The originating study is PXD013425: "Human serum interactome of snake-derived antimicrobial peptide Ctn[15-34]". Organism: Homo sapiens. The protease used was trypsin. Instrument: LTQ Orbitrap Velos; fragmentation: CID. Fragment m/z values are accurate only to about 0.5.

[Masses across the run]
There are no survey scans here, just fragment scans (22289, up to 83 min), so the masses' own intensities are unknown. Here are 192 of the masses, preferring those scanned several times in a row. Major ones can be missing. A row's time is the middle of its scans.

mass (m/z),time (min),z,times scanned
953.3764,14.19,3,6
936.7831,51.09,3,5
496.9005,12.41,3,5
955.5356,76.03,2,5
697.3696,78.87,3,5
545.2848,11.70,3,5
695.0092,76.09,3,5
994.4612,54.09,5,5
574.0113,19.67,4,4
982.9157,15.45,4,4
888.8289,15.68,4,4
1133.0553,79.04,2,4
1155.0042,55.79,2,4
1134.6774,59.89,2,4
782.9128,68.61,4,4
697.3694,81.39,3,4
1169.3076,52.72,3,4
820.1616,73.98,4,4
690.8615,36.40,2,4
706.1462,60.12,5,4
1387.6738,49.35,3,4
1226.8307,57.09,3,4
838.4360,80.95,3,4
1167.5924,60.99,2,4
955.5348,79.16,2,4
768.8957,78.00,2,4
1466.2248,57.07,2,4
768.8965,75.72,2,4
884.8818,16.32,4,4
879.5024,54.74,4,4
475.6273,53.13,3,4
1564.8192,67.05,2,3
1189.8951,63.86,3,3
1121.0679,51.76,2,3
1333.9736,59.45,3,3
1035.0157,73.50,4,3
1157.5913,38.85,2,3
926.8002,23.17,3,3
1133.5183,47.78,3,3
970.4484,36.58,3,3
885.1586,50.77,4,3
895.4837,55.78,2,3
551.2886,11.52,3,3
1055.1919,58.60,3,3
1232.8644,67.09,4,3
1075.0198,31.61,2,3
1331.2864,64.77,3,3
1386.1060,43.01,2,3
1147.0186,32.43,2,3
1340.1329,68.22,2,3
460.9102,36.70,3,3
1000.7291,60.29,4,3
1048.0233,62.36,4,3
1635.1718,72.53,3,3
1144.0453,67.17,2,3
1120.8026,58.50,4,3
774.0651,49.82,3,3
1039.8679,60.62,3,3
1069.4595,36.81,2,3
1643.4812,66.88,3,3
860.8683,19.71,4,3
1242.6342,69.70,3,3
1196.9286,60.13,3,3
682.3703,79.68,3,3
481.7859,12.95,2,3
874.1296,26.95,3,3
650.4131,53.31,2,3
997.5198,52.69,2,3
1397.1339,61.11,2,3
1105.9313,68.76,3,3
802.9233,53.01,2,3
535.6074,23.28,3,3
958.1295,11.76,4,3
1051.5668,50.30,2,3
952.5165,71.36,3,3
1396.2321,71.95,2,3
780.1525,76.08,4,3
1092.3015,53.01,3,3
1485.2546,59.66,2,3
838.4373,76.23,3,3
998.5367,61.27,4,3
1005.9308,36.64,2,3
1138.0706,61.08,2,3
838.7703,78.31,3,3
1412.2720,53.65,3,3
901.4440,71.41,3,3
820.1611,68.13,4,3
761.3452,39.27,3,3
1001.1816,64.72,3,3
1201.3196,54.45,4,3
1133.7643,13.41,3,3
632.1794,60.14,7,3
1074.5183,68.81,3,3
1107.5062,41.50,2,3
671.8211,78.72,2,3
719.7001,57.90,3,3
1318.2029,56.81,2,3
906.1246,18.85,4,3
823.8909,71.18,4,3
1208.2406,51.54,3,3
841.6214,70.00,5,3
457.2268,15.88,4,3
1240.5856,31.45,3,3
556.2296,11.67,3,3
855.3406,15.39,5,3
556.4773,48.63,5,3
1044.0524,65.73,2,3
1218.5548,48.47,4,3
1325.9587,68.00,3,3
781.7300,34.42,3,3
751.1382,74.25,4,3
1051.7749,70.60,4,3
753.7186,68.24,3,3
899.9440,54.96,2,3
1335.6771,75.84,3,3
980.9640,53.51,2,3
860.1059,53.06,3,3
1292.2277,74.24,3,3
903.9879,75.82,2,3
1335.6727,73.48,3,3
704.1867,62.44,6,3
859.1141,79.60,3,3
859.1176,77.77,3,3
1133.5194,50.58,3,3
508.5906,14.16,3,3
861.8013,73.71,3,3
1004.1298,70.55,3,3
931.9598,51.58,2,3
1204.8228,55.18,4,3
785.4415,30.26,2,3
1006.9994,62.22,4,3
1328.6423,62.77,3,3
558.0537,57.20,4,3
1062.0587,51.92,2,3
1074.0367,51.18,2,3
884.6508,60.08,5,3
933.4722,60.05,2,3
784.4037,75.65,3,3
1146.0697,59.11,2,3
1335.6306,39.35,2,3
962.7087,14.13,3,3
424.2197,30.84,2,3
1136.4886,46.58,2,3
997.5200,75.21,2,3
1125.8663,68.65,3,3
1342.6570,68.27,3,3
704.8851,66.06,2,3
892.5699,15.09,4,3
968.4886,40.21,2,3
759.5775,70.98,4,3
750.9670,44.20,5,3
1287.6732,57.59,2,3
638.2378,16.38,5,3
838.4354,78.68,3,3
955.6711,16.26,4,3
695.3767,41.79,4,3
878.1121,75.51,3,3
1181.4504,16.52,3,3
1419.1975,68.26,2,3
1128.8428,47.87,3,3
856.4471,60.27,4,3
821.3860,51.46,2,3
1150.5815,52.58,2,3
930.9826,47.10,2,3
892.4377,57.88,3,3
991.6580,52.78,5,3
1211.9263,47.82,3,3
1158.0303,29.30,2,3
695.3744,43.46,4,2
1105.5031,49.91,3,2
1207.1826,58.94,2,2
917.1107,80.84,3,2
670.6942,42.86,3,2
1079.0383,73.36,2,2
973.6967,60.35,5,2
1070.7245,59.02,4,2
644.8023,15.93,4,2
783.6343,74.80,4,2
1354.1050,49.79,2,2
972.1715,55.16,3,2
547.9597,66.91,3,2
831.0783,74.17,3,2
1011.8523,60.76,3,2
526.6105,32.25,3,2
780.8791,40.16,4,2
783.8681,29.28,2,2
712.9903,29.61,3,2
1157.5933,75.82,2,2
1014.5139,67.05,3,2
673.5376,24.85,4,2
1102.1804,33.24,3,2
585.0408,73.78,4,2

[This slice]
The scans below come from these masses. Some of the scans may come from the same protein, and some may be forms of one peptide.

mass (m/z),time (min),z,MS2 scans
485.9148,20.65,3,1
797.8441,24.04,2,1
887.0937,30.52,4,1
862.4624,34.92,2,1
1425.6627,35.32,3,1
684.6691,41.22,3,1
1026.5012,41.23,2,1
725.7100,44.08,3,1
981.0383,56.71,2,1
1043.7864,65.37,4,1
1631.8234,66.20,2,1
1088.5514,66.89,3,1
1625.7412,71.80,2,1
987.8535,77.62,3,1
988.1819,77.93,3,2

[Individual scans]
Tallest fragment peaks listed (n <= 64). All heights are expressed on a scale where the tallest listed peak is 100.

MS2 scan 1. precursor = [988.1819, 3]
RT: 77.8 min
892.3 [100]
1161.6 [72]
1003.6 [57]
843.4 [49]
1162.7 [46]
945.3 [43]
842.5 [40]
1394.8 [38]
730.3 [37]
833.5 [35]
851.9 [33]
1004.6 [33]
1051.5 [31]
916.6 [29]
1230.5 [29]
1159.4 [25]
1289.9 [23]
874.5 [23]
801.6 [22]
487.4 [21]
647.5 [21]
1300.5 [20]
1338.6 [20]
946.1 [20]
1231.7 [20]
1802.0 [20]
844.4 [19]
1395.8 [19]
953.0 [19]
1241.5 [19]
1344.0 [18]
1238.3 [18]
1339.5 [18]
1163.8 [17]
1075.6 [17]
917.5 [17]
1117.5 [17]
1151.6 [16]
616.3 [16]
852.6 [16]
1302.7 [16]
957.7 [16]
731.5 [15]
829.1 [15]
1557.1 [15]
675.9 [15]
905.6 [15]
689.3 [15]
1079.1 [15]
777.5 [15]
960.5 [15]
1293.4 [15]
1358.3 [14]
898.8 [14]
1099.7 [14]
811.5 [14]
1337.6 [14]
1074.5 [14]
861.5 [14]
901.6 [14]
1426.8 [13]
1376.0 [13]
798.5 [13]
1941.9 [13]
Peaks accounted for: 487.4 y4, 916.6 y8, 1003.6 y9 +S, 1074.5 y10 +A, 1161.6 y11 +S, 1051.5 y19(2+), 647.5 b5, 861.5 b7 +TI, 1344.0 b11, 851.9 b14(2+) +EQ[+0.9840]T, 1802.0 b15 +V, 901.6 b15(2+), 945.3 b16(2+) +S, 1302.7 b23(2+), 1338.6 b24(2+) +A, 1394.8 b25(2+) +L, 843.4 b14-18(2+), 833.5 a7, 917.5 y8 iso1, 1004.6 y9 iso1, 1162.7 y11 iso1
Top candidate: LWAYLTIQQLLEQ[+0.9840]TVSASDADQQALR [65%]; LWAYLTIQ[+0.9840]QLLEQTVSASDADQQALR [10%]; LWAYLTIQQ[+0.9840]LLEQTVSASDADQQALR [5%]
Positional isomers that this scan does not fully resolve.
From: Inter-alpha-trypsin inhibitor heavy chain H4 (ITIH4, Q14624)

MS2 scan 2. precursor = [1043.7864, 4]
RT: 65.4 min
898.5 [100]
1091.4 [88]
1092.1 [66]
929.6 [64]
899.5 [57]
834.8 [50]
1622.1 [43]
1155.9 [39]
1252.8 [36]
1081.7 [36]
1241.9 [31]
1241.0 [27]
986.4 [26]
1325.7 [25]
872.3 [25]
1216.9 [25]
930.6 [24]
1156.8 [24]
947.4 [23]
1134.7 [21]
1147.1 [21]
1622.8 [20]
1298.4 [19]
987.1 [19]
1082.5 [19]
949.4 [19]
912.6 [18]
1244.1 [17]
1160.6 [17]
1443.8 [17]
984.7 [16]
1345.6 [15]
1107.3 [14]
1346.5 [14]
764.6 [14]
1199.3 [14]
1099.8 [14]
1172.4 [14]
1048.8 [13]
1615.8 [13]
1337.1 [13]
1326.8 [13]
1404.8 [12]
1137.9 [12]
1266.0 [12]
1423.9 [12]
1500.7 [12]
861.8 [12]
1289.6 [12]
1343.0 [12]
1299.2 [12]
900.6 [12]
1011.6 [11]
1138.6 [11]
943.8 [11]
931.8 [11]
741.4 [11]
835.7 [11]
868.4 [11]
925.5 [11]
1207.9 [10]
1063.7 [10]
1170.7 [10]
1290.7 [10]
Peaks accounted for: 929.6 y9, 1325.7 y13, 741.4 y14(2+) +R, 834.8 y15(2+) +W, 898.5 y16(2+) +Q, 984.7 y18(2+) +AT, 1099.8 y20(2+) +TE, 1216.9 y22(2+) +FS, 1138.6 b20(2+), 1622.1 b28(2+), 1011.6 y10-17 or b26(3+), 930.6 y9 iso1, 1326.8 y13 iso1
Top candidate: ILDDLSPRDQFN[+0.9840]LIVFSTEATQWRPSLVPASAENVNK [25%]; ILDDLSPRDQFNLIVFSTEATQWRPSLVPASAENVNK isolated at M+1 [20%]; ILDDLSPRDQ[+0.9840]FNLIVFSTEATQWRPSLVPASAENVNK [15%]; ILDDLSPR[+0.9840]DQFNLIVFSTEATQWRPSLVPASAENVNK [5%]
From: Inter-alpha-trypsin inhibitor heavy chain H4 (ITIH4, Q14624), if the peptide is right

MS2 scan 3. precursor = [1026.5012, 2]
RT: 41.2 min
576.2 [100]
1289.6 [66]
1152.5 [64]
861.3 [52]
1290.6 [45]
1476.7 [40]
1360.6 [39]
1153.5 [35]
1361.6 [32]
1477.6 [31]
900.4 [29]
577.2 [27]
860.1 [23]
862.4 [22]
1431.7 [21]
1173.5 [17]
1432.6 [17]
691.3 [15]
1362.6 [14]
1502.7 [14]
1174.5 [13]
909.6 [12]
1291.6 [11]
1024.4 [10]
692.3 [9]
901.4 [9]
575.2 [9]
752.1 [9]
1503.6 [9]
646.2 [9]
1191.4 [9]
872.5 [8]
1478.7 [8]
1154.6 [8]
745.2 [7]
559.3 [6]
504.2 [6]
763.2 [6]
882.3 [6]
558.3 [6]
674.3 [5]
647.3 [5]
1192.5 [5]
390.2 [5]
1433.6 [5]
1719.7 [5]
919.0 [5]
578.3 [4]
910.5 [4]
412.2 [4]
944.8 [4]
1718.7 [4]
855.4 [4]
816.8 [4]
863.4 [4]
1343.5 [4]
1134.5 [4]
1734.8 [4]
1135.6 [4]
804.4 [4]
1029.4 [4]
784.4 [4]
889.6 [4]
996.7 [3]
Peaks accounted for: 390.2 y4, 576.2 y5 +W, 691.3 y6 +D, 804.4 y7 +I, 861.3 y8 +G, 1024.4 y9 +Y, 1152.5 y10 +K, 1289.6 y11 +H, 1360.6 y12 +A, 1431.7 y13 +A, 1502.7 y14 +A, 752.1 y14(2+), 1718.7 y16 +SE, 860.1 y16(2+), 909.6 y17(2+) +V, 692.3 b7, 763.2 b8 +A, 900.4 b9 +H, 1191.4 b11 +KY, 1476.7 b14 +GID, 558.3 y5-18, 559.3 y5-17, 1134.5 y10-18, 745.2 b8-18, 882.3 b9-18, 1173.5 b11-18, 872.5 a9, 577.2 y5 iso1, 862.4 y8 iso1, 901.4 b9 iso1, 1153.5 y10 iso1, 1192.5 b11 iso1, 1290.6 y11 iso1, 1432.6 y13 iso1, 1477.6 b14 iso1, 1503.6 y14 iso1, 1719.7 y16 iso1
Top candidate: YAVSEAAAHKYGIDWASGR [99%]
From: Ficolin-3 (FCN3, O75636)

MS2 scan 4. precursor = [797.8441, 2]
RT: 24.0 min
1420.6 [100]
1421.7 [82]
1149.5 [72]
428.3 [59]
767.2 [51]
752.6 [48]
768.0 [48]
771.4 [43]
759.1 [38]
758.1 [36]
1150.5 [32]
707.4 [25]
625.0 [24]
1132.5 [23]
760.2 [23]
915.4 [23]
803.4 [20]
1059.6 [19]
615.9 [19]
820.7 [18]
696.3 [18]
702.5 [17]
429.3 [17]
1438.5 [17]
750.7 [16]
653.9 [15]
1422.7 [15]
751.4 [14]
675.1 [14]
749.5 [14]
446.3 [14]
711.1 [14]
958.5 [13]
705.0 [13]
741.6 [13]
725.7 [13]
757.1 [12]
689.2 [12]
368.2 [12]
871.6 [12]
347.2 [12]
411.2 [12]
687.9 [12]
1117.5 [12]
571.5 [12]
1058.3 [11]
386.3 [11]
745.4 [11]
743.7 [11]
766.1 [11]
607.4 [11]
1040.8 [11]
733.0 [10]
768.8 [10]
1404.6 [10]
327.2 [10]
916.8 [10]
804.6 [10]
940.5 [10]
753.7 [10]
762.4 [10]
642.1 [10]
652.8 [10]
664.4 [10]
Peaks accounted for: 446.3 y3 +RDR, 625.0 y10(2+), 705.0 y11(2+) +C[+57.0215], 347.2 b2 +WC[+57.0215], 1149.5 b9, 1420.6 b11 +RD, 707.4 y5-17, 1150.5 b9 iso1, 1421.7 b11 iso1
Top candidate: WC[+57.0215]ATTHNYDRDR [99%]
From: Hepatocyte growth factor activator serine protease (HGFAC, Q04756)

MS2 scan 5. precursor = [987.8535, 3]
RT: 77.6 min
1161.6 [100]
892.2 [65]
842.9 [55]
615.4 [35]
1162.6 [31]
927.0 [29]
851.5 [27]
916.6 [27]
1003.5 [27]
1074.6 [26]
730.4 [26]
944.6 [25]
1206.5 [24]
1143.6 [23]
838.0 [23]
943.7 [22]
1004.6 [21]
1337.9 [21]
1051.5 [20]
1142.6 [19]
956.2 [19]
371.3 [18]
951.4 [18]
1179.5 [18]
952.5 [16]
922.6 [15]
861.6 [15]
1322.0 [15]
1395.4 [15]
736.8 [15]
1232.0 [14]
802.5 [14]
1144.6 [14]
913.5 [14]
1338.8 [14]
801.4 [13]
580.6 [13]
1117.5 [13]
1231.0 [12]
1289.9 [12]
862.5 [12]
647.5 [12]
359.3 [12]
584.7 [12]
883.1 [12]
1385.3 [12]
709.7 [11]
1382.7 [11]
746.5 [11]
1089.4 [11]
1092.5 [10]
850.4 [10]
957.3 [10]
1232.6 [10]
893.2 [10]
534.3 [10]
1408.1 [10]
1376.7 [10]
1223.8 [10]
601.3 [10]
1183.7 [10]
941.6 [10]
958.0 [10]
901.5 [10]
Peaks accounted for: 359.3 y3 +ALR, 615.4 y5 +QQ, 730.4 y6 +D, 916.6 y8 +DA, 1003.5 y9 +S, 1074.6 y10 +A, 1161.6 y11 +S, 371.3 b3 +LWA, 534.3 b4 +Y, 647.5 b5 +L, 861.6 b7 +TI, 851.5 b14(2+), 944.6 b16(2+) +VS, 1337.9 b24(2+), 1143.6 y11-18, 842.9 b14-18(2+), 892.2 b15-18(2+), 1385.3 b25-18(2+), 1004.6 y9 iso1, 1162.6 y11 iso1
Top candidate: LWAYLTIQQLLEQTVSASDADQQALR [99%]
From: Inter-alpha-trypsin inhibitor heavy chain H4 (ITIH4, Q14624)

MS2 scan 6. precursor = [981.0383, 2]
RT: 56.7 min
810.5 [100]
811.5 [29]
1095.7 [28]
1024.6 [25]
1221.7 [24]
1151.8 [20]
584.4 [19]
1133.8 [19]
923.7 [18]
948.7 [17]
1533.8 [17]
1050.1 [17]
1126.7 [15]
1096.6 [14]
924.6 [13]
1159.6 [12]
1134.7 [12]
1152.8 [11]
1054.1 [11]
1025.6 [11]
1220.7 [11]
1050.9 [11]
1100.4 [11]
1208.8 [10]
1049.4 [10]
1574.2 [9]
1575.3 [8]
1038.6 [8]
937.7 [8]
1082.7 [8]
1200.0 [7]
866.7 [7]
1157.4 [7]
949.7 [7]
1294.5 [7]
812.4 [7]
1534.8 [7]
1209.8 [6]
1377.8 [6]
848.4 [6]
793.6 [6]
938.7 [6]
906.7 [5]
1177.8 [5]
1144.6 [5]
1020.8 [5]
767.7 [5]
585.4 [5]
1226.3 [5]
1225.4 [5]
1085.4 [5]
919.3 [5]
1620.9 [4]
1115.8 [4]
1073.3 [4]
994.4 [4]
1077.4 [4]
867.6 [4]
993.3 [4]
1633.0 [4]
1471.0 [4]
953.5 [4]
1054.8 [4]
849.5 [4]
Peaks accounted for: 584.4 y6, 810.5 y8 +PE, 923.7 y9 +L, 1024.6 y10 +T, 1095.7 y11 +A, 1208.8 y12 +L, 1533.8 y15 +PDL, 767.7 y15(2+), 1620.9 y16 +S, 866.7 b8, 937.7 b9 +A, 1038.6 b10 +T, 1151.8 b11 +L, 1377.8 b13 +PE, 1633.0 b16 +PAS, 793.6 y8-17, 1020.8 b10-18, 1133.8 b11-18, 585.4 y6 iso1, 811.5 y8 iso1, 924.6 y9 iso1, 938.7 b9 iso1, 1025.6 y10 iso1, 1096.6 y11 iso1, 1152.8 b11 iso1, 1209.8 y12 iso1, 1534.8 y15 iso1
Top candidate: VQLSPDLLATLPEPASPGR [99%]
From: Hepatocyte growth factor activator serine protease (HGFAC, Q04756)

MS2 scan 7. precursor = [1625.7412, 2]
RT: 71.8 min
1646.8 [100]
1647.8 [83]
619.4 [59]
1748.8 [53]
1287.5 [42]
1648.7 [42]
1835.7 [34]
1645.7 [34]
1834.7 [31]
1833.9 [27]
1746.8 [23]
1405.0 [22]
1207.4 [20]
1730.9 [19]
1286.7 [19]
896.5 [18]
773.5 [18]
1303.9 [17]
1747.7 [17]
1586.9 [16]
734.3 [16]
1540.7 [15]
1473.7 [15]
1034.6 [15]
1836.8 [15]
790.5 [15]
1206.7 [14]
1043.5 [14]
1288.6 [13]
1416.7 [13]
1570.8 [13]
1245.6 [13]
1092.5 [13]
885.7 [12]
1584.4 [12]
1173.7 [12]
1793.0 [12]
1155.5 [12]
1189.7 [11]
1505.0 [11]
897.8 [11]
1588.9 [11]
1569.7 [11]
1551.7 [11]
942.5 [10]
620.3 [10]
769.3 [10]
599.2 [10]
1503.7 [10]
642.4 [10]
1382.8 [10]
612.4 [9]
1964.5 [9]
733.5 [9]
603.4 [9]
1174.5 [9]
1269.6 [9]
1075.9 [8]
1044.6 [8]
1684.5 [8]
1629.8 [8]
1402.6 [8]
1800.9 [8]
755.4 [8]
Peaks accounted for: 619.4 y5, 734.3 y6 +N[+0.9840], 1173.7 y9 +EFY, 1287.5 y10 +N, 1402.6 y11 +D, 1646.8 y13 +PF, 1834.7 y15 +ST, 790.5 b8, 1206.7 b12, 1416.7 b14 +PL, 1503.7 b15 +S, 1155.5 y9-18, 1269.6 y10-18, 773.5 b8-17, 942.5 b10-18, 1189.7 b12-17, 1286.7 b13-17, 1586.9 b16-18, 620.3 y5 iso1, 1174.5 y9 iso1, 1288.6 y10 iso1, 1647.8 y13 iso1, 1835.7 y15 iso1
Top candidate: TAGYGINILGMDPLSTPFDNEFYN[+0.9840]GLC[+57.0215]NR [70%]; TAGYGINILGMDPLSTPFDNEFYNGLC[+57.0215]N[+0.9840]R [15%]; TAGYGINILGMDPLSTPFDN[+0.9840]EFYNGLC[+57.0215]NR [10%]
Positional isomers that this scan does not fully resolve.
From: Complement component C9 (C9, P02748)

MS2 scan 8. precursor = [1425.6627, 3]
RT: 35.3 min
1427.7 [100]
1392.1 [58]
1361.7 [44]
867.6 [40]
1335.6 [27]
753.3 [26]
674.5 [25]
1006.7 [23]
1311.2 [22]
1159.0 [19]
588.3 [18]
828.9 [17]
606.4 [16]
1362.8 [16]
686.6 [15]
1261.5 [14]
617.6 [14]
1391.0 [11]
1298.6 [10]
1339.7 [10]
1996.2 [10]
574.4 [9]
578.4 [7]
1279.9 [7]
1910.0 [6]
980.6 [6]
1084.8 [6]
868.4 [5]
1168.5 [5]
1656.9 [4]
Peaks accounted for: no ion series assigned
Top candidate: unassigned

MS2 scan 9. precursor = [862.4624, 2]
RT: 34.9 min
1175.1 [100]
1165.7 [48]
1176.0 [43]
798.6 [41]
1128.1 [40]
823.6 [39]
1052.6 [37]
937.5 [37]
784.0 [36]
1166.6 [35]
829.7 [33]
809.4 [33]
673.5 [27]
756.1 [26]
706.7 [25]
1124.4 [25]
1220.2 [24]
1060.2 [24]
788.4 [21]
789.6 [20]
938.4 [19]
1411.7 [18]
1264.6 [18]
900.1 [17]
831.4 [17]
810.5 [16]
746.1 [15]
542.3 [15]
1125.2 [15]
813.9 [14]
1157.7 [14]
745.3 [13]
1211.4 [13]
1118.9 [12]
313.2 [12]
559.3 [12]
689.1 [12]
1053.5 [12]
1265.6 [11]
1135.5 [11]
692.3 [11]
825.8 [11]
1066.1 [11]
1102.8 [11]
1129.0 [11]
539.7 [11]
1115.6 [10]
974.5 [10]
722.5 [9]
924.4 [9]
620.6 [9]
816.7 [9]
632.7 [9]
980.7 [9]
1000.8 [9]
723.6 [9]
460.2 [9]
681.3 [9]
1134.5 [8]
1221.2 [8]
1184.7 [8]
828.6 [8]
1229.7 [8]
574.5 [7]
Peaks accounted for: 722.5 y7, 809.4 y8 +S, 937.5 y9 +K, 1052.6 y10 +D, 1165.7 y11 +I, 1264.6 y12 +V, 1411.7 y13 +F, 706.7 y13(2+), 756.1 y14(2+) +V, 313.2 b3 +NVV, 460.2 b4 +F, 559.3 b5 +V, 574.5 y11-18(2+), 542.3 b5-17, 974.5 a9, 810.5 y8 iso1, 938.4 y9 iso1, 1053.5 y10 iso1, 1166.6 y11 iso1, 1265.6 y12 iso1
Top candidate: NVVFVIDKSGSMSGRK [99%]
From: Inter-alpha-trypsin inhibitor heavy chain H4 (ITIH4, Q14624)

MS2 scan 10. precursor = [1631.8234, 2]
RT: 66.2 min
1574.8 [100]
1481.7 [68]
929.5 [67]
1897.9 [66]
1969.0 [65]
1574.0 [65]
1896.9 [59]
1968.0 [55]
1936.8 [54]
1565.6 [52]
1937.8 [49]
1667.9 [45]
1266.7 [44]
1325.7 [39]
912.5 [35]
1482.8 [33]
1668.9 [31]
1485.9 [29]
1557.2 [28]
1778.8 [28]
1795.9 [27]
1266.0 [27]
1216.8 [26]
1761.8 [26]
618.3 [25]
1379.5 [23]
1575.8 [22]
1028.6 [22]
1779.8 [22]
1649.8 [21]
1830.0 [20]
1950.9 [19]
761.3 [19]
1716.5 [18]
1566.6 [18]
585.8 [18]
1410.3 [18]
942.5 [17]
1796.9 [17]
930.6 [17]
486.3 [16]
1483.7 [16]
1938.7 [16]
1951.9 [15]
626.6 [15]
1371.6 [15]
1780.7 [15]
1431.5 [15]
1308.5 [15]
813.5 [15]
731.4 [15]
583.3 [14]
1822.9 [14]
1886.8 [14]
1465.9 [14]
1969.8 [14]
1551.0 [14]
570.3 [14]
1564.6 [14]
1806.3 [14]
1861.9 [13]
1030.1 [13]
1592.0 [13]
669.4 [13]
Peaks accounted for: 761.3 y7, 929.5 y9 +PA, 1028.6 y10 +V, 1325.7 y13 +PSL, 1481.7 y14 +R, 1667.9 y15 +W, 1796.9 y16 +Q[+0.9840], 1969.0 y18 +AT, 1266.7 y23(2+), 1574.8 y28(2+), 618.3 b5, 731.4 b6 +I, 1649.8 y15-18, 1778.8 y16-18, 813.5 b7-17, 930.6 y9 iso1, 1482.8 y14 iso1, 1668.9 y15 iso1, 1779.8 y16-18 iso1, 1969.8 y18 iso1
Top candidate: DQFNLIVFSTEATQ[+0.9840]WRPSLVPASAENVNK [65%]; DQFNLIVFSTEATQWRPSLVPASAENVNK isolated at M+1 [10%]; DQFNLIVFSTEATQWR[+0.9840]PSLVPASAENVNK [5%]
From: Inter-alpha-trypsin inhibitor heavy chain H4 (ITIH4, Q14624), if the peptide is right

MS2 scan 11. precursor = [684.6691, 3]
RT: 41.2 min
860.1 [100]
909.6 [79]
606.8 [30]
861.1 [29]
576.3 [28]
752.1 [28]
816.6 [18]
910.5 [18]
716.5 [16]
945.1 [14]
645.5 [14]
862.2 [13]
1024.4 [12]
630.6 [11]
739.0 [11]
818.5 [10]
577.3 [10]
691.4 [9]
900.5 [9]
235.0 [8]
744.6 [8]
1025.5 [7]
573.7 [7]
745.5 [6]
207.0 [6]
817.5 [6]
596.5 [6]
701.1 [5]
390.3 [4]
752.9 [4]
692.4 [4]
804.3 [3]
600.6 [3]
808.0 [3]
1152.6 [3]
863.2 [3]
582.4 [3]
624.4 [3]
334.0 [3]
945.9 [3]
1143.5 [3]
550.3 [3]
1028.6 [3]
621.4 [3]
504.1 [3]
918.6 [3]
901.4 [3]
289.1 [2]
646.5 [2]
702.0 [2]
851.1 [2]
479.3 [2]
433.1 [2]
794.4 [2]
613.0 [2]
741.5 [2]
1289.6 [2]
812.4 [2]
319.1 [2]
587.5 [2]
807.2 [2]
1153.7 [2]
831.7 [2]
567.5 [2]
The same neutral mass as scan 3, at another charge and at about the same time. Shared peaks include that scan's y6, y7, y9, y10, y11, y14(2+), y16(2+) and y17(2+).
Peaks accounted for: 319.1 y3 +SGR, 390.3 y4 +A, 576.3 y5 +W, 691.4 y6 +D, 804.3 y7 +I, 1024.4 y9 +YG, 1152.6 y10 +K, 1289.6 y11 +H, 645.5 y11(2+), 716.5 y13(2+) +AA, 752.1 y14(2+) +A, 816.6 y15(2+) +E, 860.1 y16(2+) +S, 909.6 y17(2+) +V, 606.8 y17(3+), 945.1 y18(2+) +A, 630.6 y18(3+), 235.0 b2 +YA, 334.0 b3 +V, 550.3 b5 +SE, 621.4 b6 +A, 900.5 b9 +AAH, 1028.6 b10 +K, 596.5 b11(2+) +Y, 739.0 b14(2+) +GID, 207.0 a2, 577.3 y5 iso1, 901.4 b9 iso1, 1025.5 y9 iso1, 1153.7 y10 iso1
Top candidate: YAVSEAAAHKYGIDWASGR [99%]
From: Ficolin-3 (FCN3, O75636)

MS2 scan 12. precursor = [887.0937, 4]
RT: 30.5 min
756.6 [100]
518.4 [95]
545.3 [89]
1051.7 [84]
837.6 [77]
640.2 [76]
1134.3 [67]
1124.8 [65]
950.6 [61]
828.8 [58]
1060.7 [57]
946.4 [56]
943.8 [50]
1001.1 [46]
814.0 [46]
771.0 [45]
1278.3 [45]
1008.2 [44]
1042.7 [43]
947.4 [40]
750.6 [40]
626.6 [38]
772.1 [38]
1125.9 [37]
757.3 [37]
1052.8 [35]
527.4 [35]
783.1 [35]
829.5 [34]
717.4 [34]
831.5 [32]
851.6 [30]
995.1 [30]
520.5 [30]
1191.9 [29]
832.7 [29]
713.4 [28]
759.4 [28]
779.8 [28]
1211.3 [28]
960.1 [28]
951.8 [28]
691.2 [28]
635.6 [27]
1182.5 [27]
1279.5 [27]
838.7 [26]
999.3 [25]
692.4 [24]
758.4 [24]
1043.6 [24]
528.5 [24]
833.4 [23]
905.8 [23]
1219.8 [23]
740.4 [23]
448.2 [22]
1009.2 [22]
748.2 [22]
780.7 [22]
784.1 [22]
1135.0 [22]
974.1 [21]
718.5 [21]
Peaks accounted for: 635.6 y10(2+), 837.6 y13(2+) +DC[+57.0215]E, 1060.7 y17(2+), 1134.3 y18(2+) +F, 1191.9 y19(2+) +D, 1219.8 y20(2+) +G, 905.8 y22(3+) +DC[+57.0215], 943.8 y23(3+) +N, 1001.1 y25(3+) +GD, 545.3 b4, 717.4 b6 +GD, 831.5 b7 +N, 946.4 b8 +D, 1278.3 b11 +C[+57.0215]GD, 713.4 b12(2+) +F, 640.2 y15(3+) or b11(2+), 947.4 b8 iso1, 1279.5 b11 iso1
Top candidate: LRC[+57.0215]N[+0.9840]GDNDC[+57.0215]GDFSDEDDC[+57.0215]ESEPRPPC[+57.0215]RDR isolated at M+1 [75%]; LRC[+57.0215]NGDN[+0.9840]DC[+57.0215]GDFSDEDDC[+57.0215]ESEPRPPC[+57.0215]RDR isolated at M+1 [10%]
From: Complement component C9 (C9, P02748)

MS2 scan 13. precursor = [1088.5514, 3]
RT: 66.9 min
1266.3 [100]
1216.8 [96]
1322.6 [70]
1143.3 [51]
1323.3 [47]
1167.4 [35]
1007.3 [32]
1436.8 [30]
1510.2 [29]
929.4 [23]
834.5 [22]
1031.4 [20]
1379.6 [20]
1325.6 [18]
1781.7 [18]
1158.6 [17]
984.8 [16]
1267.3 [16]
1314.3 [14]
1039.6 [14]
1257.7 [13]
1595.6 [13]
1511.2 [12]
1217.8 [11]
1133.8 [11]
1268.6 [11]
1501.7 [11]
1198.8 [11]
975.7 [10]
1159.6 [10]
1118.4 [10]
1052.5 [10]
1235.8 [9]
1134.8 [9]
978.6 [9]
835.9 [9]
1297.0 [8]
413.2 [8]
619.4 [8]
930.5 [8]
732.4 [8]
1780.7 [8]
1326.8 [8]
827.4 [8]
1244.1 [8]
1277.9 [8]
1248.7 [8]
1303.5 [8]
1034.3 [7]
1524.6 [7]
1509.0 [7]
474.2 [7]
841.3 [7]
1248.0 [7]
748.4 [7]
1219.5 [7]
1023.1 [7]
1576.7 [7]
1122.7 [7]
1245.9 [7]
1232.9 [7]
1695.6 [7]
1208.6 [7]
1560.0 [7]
Peaks accounted for: 474.2 y4, 929.4 y9, 1325.6 y13, 834.5 y15(2+) +WR, 984.8 y18(2+) +ATQ, 1143.3 y21(2+) +STE, 1216.8 y22(2+) +F, 1266.3 y23(2+) +V, 1322.6 y24(2+) +I, 1379.6 y25(2+) +L, 1510.2 y27(2+) +FN, 1007.3 y27(3+), 619.4 b5, 978.6 b8 +IVF, 1595.6 b14, 1781.7 b15 +W, 1118.4 b19(2+), 1167.4 b20(2+) +V, 1501.7 b27(2+), 1052.5 b18-18(2+), 1158.6 b20-18(2+), 930.5 y9 iso1, 1326.8 y13 iso1
Top candidate: DQ[+0.9840]FNLIVFSTEATQWRPSLVPASAENVNK isolated at M+1 [90%]
From: Inter-alpha-trypsin inhibitor heavy chain H4 (ITIH4, Q14624)

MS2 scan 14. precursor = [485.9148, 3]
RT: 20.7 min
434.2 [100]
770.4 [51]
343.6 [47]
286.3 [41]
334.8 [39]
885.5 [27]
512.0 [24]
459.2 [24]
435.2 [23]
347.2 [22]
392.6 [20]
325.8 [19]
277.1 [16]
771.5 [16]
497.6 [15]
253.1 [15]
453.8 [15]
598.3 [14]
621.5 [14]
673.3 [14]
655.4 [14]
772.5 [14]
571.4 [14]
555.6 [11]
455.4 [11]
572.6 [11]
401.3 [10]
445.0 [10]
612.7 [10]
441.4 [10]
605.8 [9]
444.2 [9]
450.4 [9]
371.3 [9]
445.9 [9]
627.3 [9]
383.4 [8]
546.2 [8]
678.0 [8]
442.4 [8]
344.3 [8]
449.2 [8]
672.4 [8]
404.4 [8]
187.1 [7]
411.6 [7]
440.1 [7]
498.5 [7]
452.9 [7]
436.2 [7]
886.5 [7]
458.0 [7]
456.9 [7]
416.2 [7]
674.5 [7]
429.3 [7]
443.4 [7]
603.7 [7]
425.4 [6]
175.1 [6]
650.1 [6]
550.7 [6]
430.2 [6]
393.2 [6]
Peaks accounted for: 175.1 y1 +R, 347.2 y3 +AT, 434.2 y4 +S, 571.4 y5 +H, 286.3 y5(2+), 343.6 y6(2+) +D, 401.3 y7(2+) +N[+0.9840], 621.5 y11(2+), 678.0 y12(2+) +L, 371.3 b3 +TLR, 598.3 b5 +VQ, 655.4 b6 +G, 770.4 b7 +N[+0.9840], 885.5 b8 +D, 512.0 b9(2+) +H, 555.6 b10(2+) +S, 416.2 y4-18, 334.8 y6-18(2+), 187.1 a2, 435.2 y4 iso1, 771.5 b7 iso1, 886.5 b8 iso1
Top candidate: TLRVQGN[+0.9840]DHSATR [98%]
From: Inter-alpha-trypsin inhibitor heavy chain H4 (ITIH4, Q14624)

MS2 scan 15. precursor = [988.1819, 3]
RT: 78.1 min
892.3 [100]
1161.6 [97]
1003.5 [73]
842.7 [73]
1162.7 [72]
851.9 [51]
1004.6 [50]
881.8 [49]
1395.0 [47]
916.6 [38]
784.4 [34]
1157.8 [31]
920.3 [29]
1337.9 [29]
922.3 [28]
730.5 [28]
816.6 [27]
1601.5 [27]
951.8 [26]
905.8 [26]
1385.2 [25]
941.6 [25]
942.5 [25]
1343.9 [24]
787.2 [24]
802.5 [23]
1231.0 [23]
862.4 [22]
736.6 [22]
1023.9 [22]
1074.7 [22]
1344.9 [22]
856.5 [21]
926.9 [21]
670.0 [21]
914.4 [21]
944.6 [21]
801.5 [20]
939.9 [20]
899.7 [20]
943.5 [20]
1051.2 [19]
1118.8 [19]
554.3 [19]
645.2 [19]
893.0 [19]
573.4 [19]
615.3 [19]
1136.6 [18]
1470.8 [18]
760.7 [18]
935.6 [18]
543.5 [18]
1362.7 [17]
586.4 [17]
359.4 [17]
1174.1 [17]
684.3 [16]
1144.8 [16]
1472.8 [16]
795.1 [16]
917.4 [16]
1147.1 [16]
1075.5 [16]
Peaks accounted for: 359.4 y3 +ALR, 730.5 y6 +DQQ, 801.5 y7 +A, 916.6 y8 +D, 1003.5 y9 +S, 1074.7 y10 +A, 1161.6 y11 +S, 1051.2 y19(2+), 1157.8 y21(2+) +TI, 1343.9 b11, 851.9 b14(2+) +EQT, 944.6 b16(2+) +VS, 1023.9 b18(2+) +AS, 1174.1 b21(2+) +DAD, 1337.9 b24(2+) +QQA, 784.4 y7-17, 736.6 y14-18(2+), 842.7 b14-18(2+), 892.3 b15-18(2+), 935.6 b16-18(2+), 1472.8 b12 or y14-17, 1004.6 y9 iso1, 1075.5 y10 iso1, 1162.7 y11 iso1, 1344.9 b11 iso1
Top candidate: LWAYLTIQQLLEQTVSASDADQQALR isolated at M+1 [90%]
From: Inter-alpha-trypsin inhibitor heavy chain H4 (ITIH4, Q14624)

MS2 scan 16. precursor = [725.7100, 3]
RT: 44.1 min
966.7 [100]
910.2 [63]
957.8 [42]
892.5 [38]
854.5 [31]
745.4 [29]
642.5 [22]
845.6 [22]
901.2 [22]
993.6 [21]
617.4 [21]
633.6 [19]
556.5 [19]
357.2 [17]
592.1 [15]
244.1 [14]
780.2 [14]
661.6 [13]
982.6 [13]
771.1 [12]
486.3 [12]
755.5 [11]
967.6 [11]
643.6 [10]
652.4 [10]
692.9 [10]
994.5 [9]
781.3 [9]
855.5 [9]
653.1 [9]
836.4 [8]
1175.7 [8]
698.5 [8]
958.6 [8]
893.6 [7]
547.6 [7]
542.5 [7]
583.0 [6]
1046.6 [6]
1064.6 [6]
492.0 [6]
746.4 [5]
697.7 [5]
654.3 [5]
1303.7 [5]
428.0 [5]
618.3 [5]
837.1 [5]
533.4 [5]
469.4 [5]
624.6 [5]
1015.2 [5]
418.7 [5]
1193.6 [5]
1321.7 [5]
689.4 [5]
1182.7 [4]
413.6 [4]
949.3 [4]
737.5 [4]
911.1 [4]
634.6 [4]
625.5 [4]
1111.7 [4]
Peaks accounted for: 244.1 y2 +PK, 357.2 y3 +L, 486.3 y4 +E, 617.4 y5 +M, 745.4 y6 +Q, 892.5 y7 +F, 993.6 y8 +T, 1064.6 y9 +A, 1193.6 y10 +E, 1321.7 y11 +Q, 661.6 y11(2+), 692.9 y18(3+), 755.5 b7, 854.5 b8 +V, 982.6 b9 +Q, 492.0 b9(2+), 1111.7 b10 +E, 556.5 b10(2+), 1182.7 b11 +A, 592.1 b11(2+), 642.5 b12(2+) +T, 780.2 b14(2+) +FQ, 845.6 b15(2+) +M, 910.2 b16(2+) +E, 966.7 b17(2+) +L, 1015.2 b18(2+) +P, 1046.6 y9-18, 1175.7 y10-18, 1303.7 y11-18, 652.4 y11-18(2+), 737.5 b7-18, 583.0 b11-18(2+), 633.6 b12-18(2+), 771.1 b14-18(2+), 901.2 b16-18(2+), 957.8 b17-18(2+), 836.4 b15-18(2+) or b8-18, 618.3 y5 iso1, 746.4 y6 iso1, 855.5 b8 iso1, 893.6 y7 iso1, 994.5 y8 iso1
Top candidate: VVNRANTVQEATFQMELPK [99%]
From: Inter-alpha-trypsin inhibitor heavy chain H4 (ITIH4, Q14624)

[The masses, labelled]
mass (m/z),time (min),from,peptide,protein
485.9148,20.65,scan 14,TLRVQGN[+0.9840]DHSATR,ITIH4
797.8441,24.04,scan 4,WC[+57.0215]ATTHNYDRDR,HGFAC
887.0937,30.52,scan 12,LRC[+57.0215]N[+0.9840]GDNDC[+57.0215]GDFSDEDDC[+57.0215]ESEPRPPC[+57.0215]RDR isolated at M+1 (uncertain),C9
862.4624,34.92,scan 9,NVVFVIDKSGSMSGRK,ITIH4
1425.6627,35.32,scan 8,unknown,-
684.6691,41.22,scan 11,YAVSEAAAHKYGIDWASGR,FCN3
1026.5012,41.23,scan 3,YAVSEAAAHKYGIDWASGR,FCN3
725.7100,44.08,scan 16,VVNRANTVQEATFQMELPK,ITIH4
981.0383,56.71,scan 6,VQLSPDLLATLPEPASPGR,HGFAC
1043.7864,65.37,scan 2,ILDDLSPRDQFN[+0.9840]LIVFSTEATQWRPSLVPASAENVNK (only a guess),"ITIH4, if the peptide is right"
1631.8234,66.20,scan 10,DQFNLIVFSTEATQ[+0.9840]WRPSLVPASAENVNK (uncertain),"ITIH4, if the peptide is right"
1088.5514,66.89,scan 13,DQ[+0.9840]FNLIVFSTEATQWRPSLVPASAENVNK isolated at M+1,ITIH4
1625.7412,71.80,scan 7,TAGYGINILGMDPLSTPFDNEFYN[+0.9840]GLC[+57.0215]NR (site uncertain),C9
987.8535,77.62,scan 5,LWAYLTIQQLLEQTVSASDADQQALR,ITIH4
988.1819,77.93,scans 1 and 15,LWAYLTIQQLLEQTVSASDADQQALR isolated at M+1,ITIH4

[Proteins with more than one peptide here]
- Scans 1, 5, 9, 13, 14, 15 and 16: 5 peptides of Inter-alpha-trypsin inhibitor heavy chain H4 (ITIH4, Q14624). These scans cover residues 57-75, 274-289, 308-336, 547-572 and 896-908 of its 930 residues. Scans 2 and 10 may belong here too.
- Scans 4 and 6: 2 peptides of Hepatocyte growth factor activator serine protease (HGFAC, Q04756). These scans cover residues 132-143 and 373-391 of its 655 residues.
- Scans 7 and 12: 2 peptides of Complement component C9 (C9, P02748). These scans cover residues 117-145 and 155-183 of its 559 residues.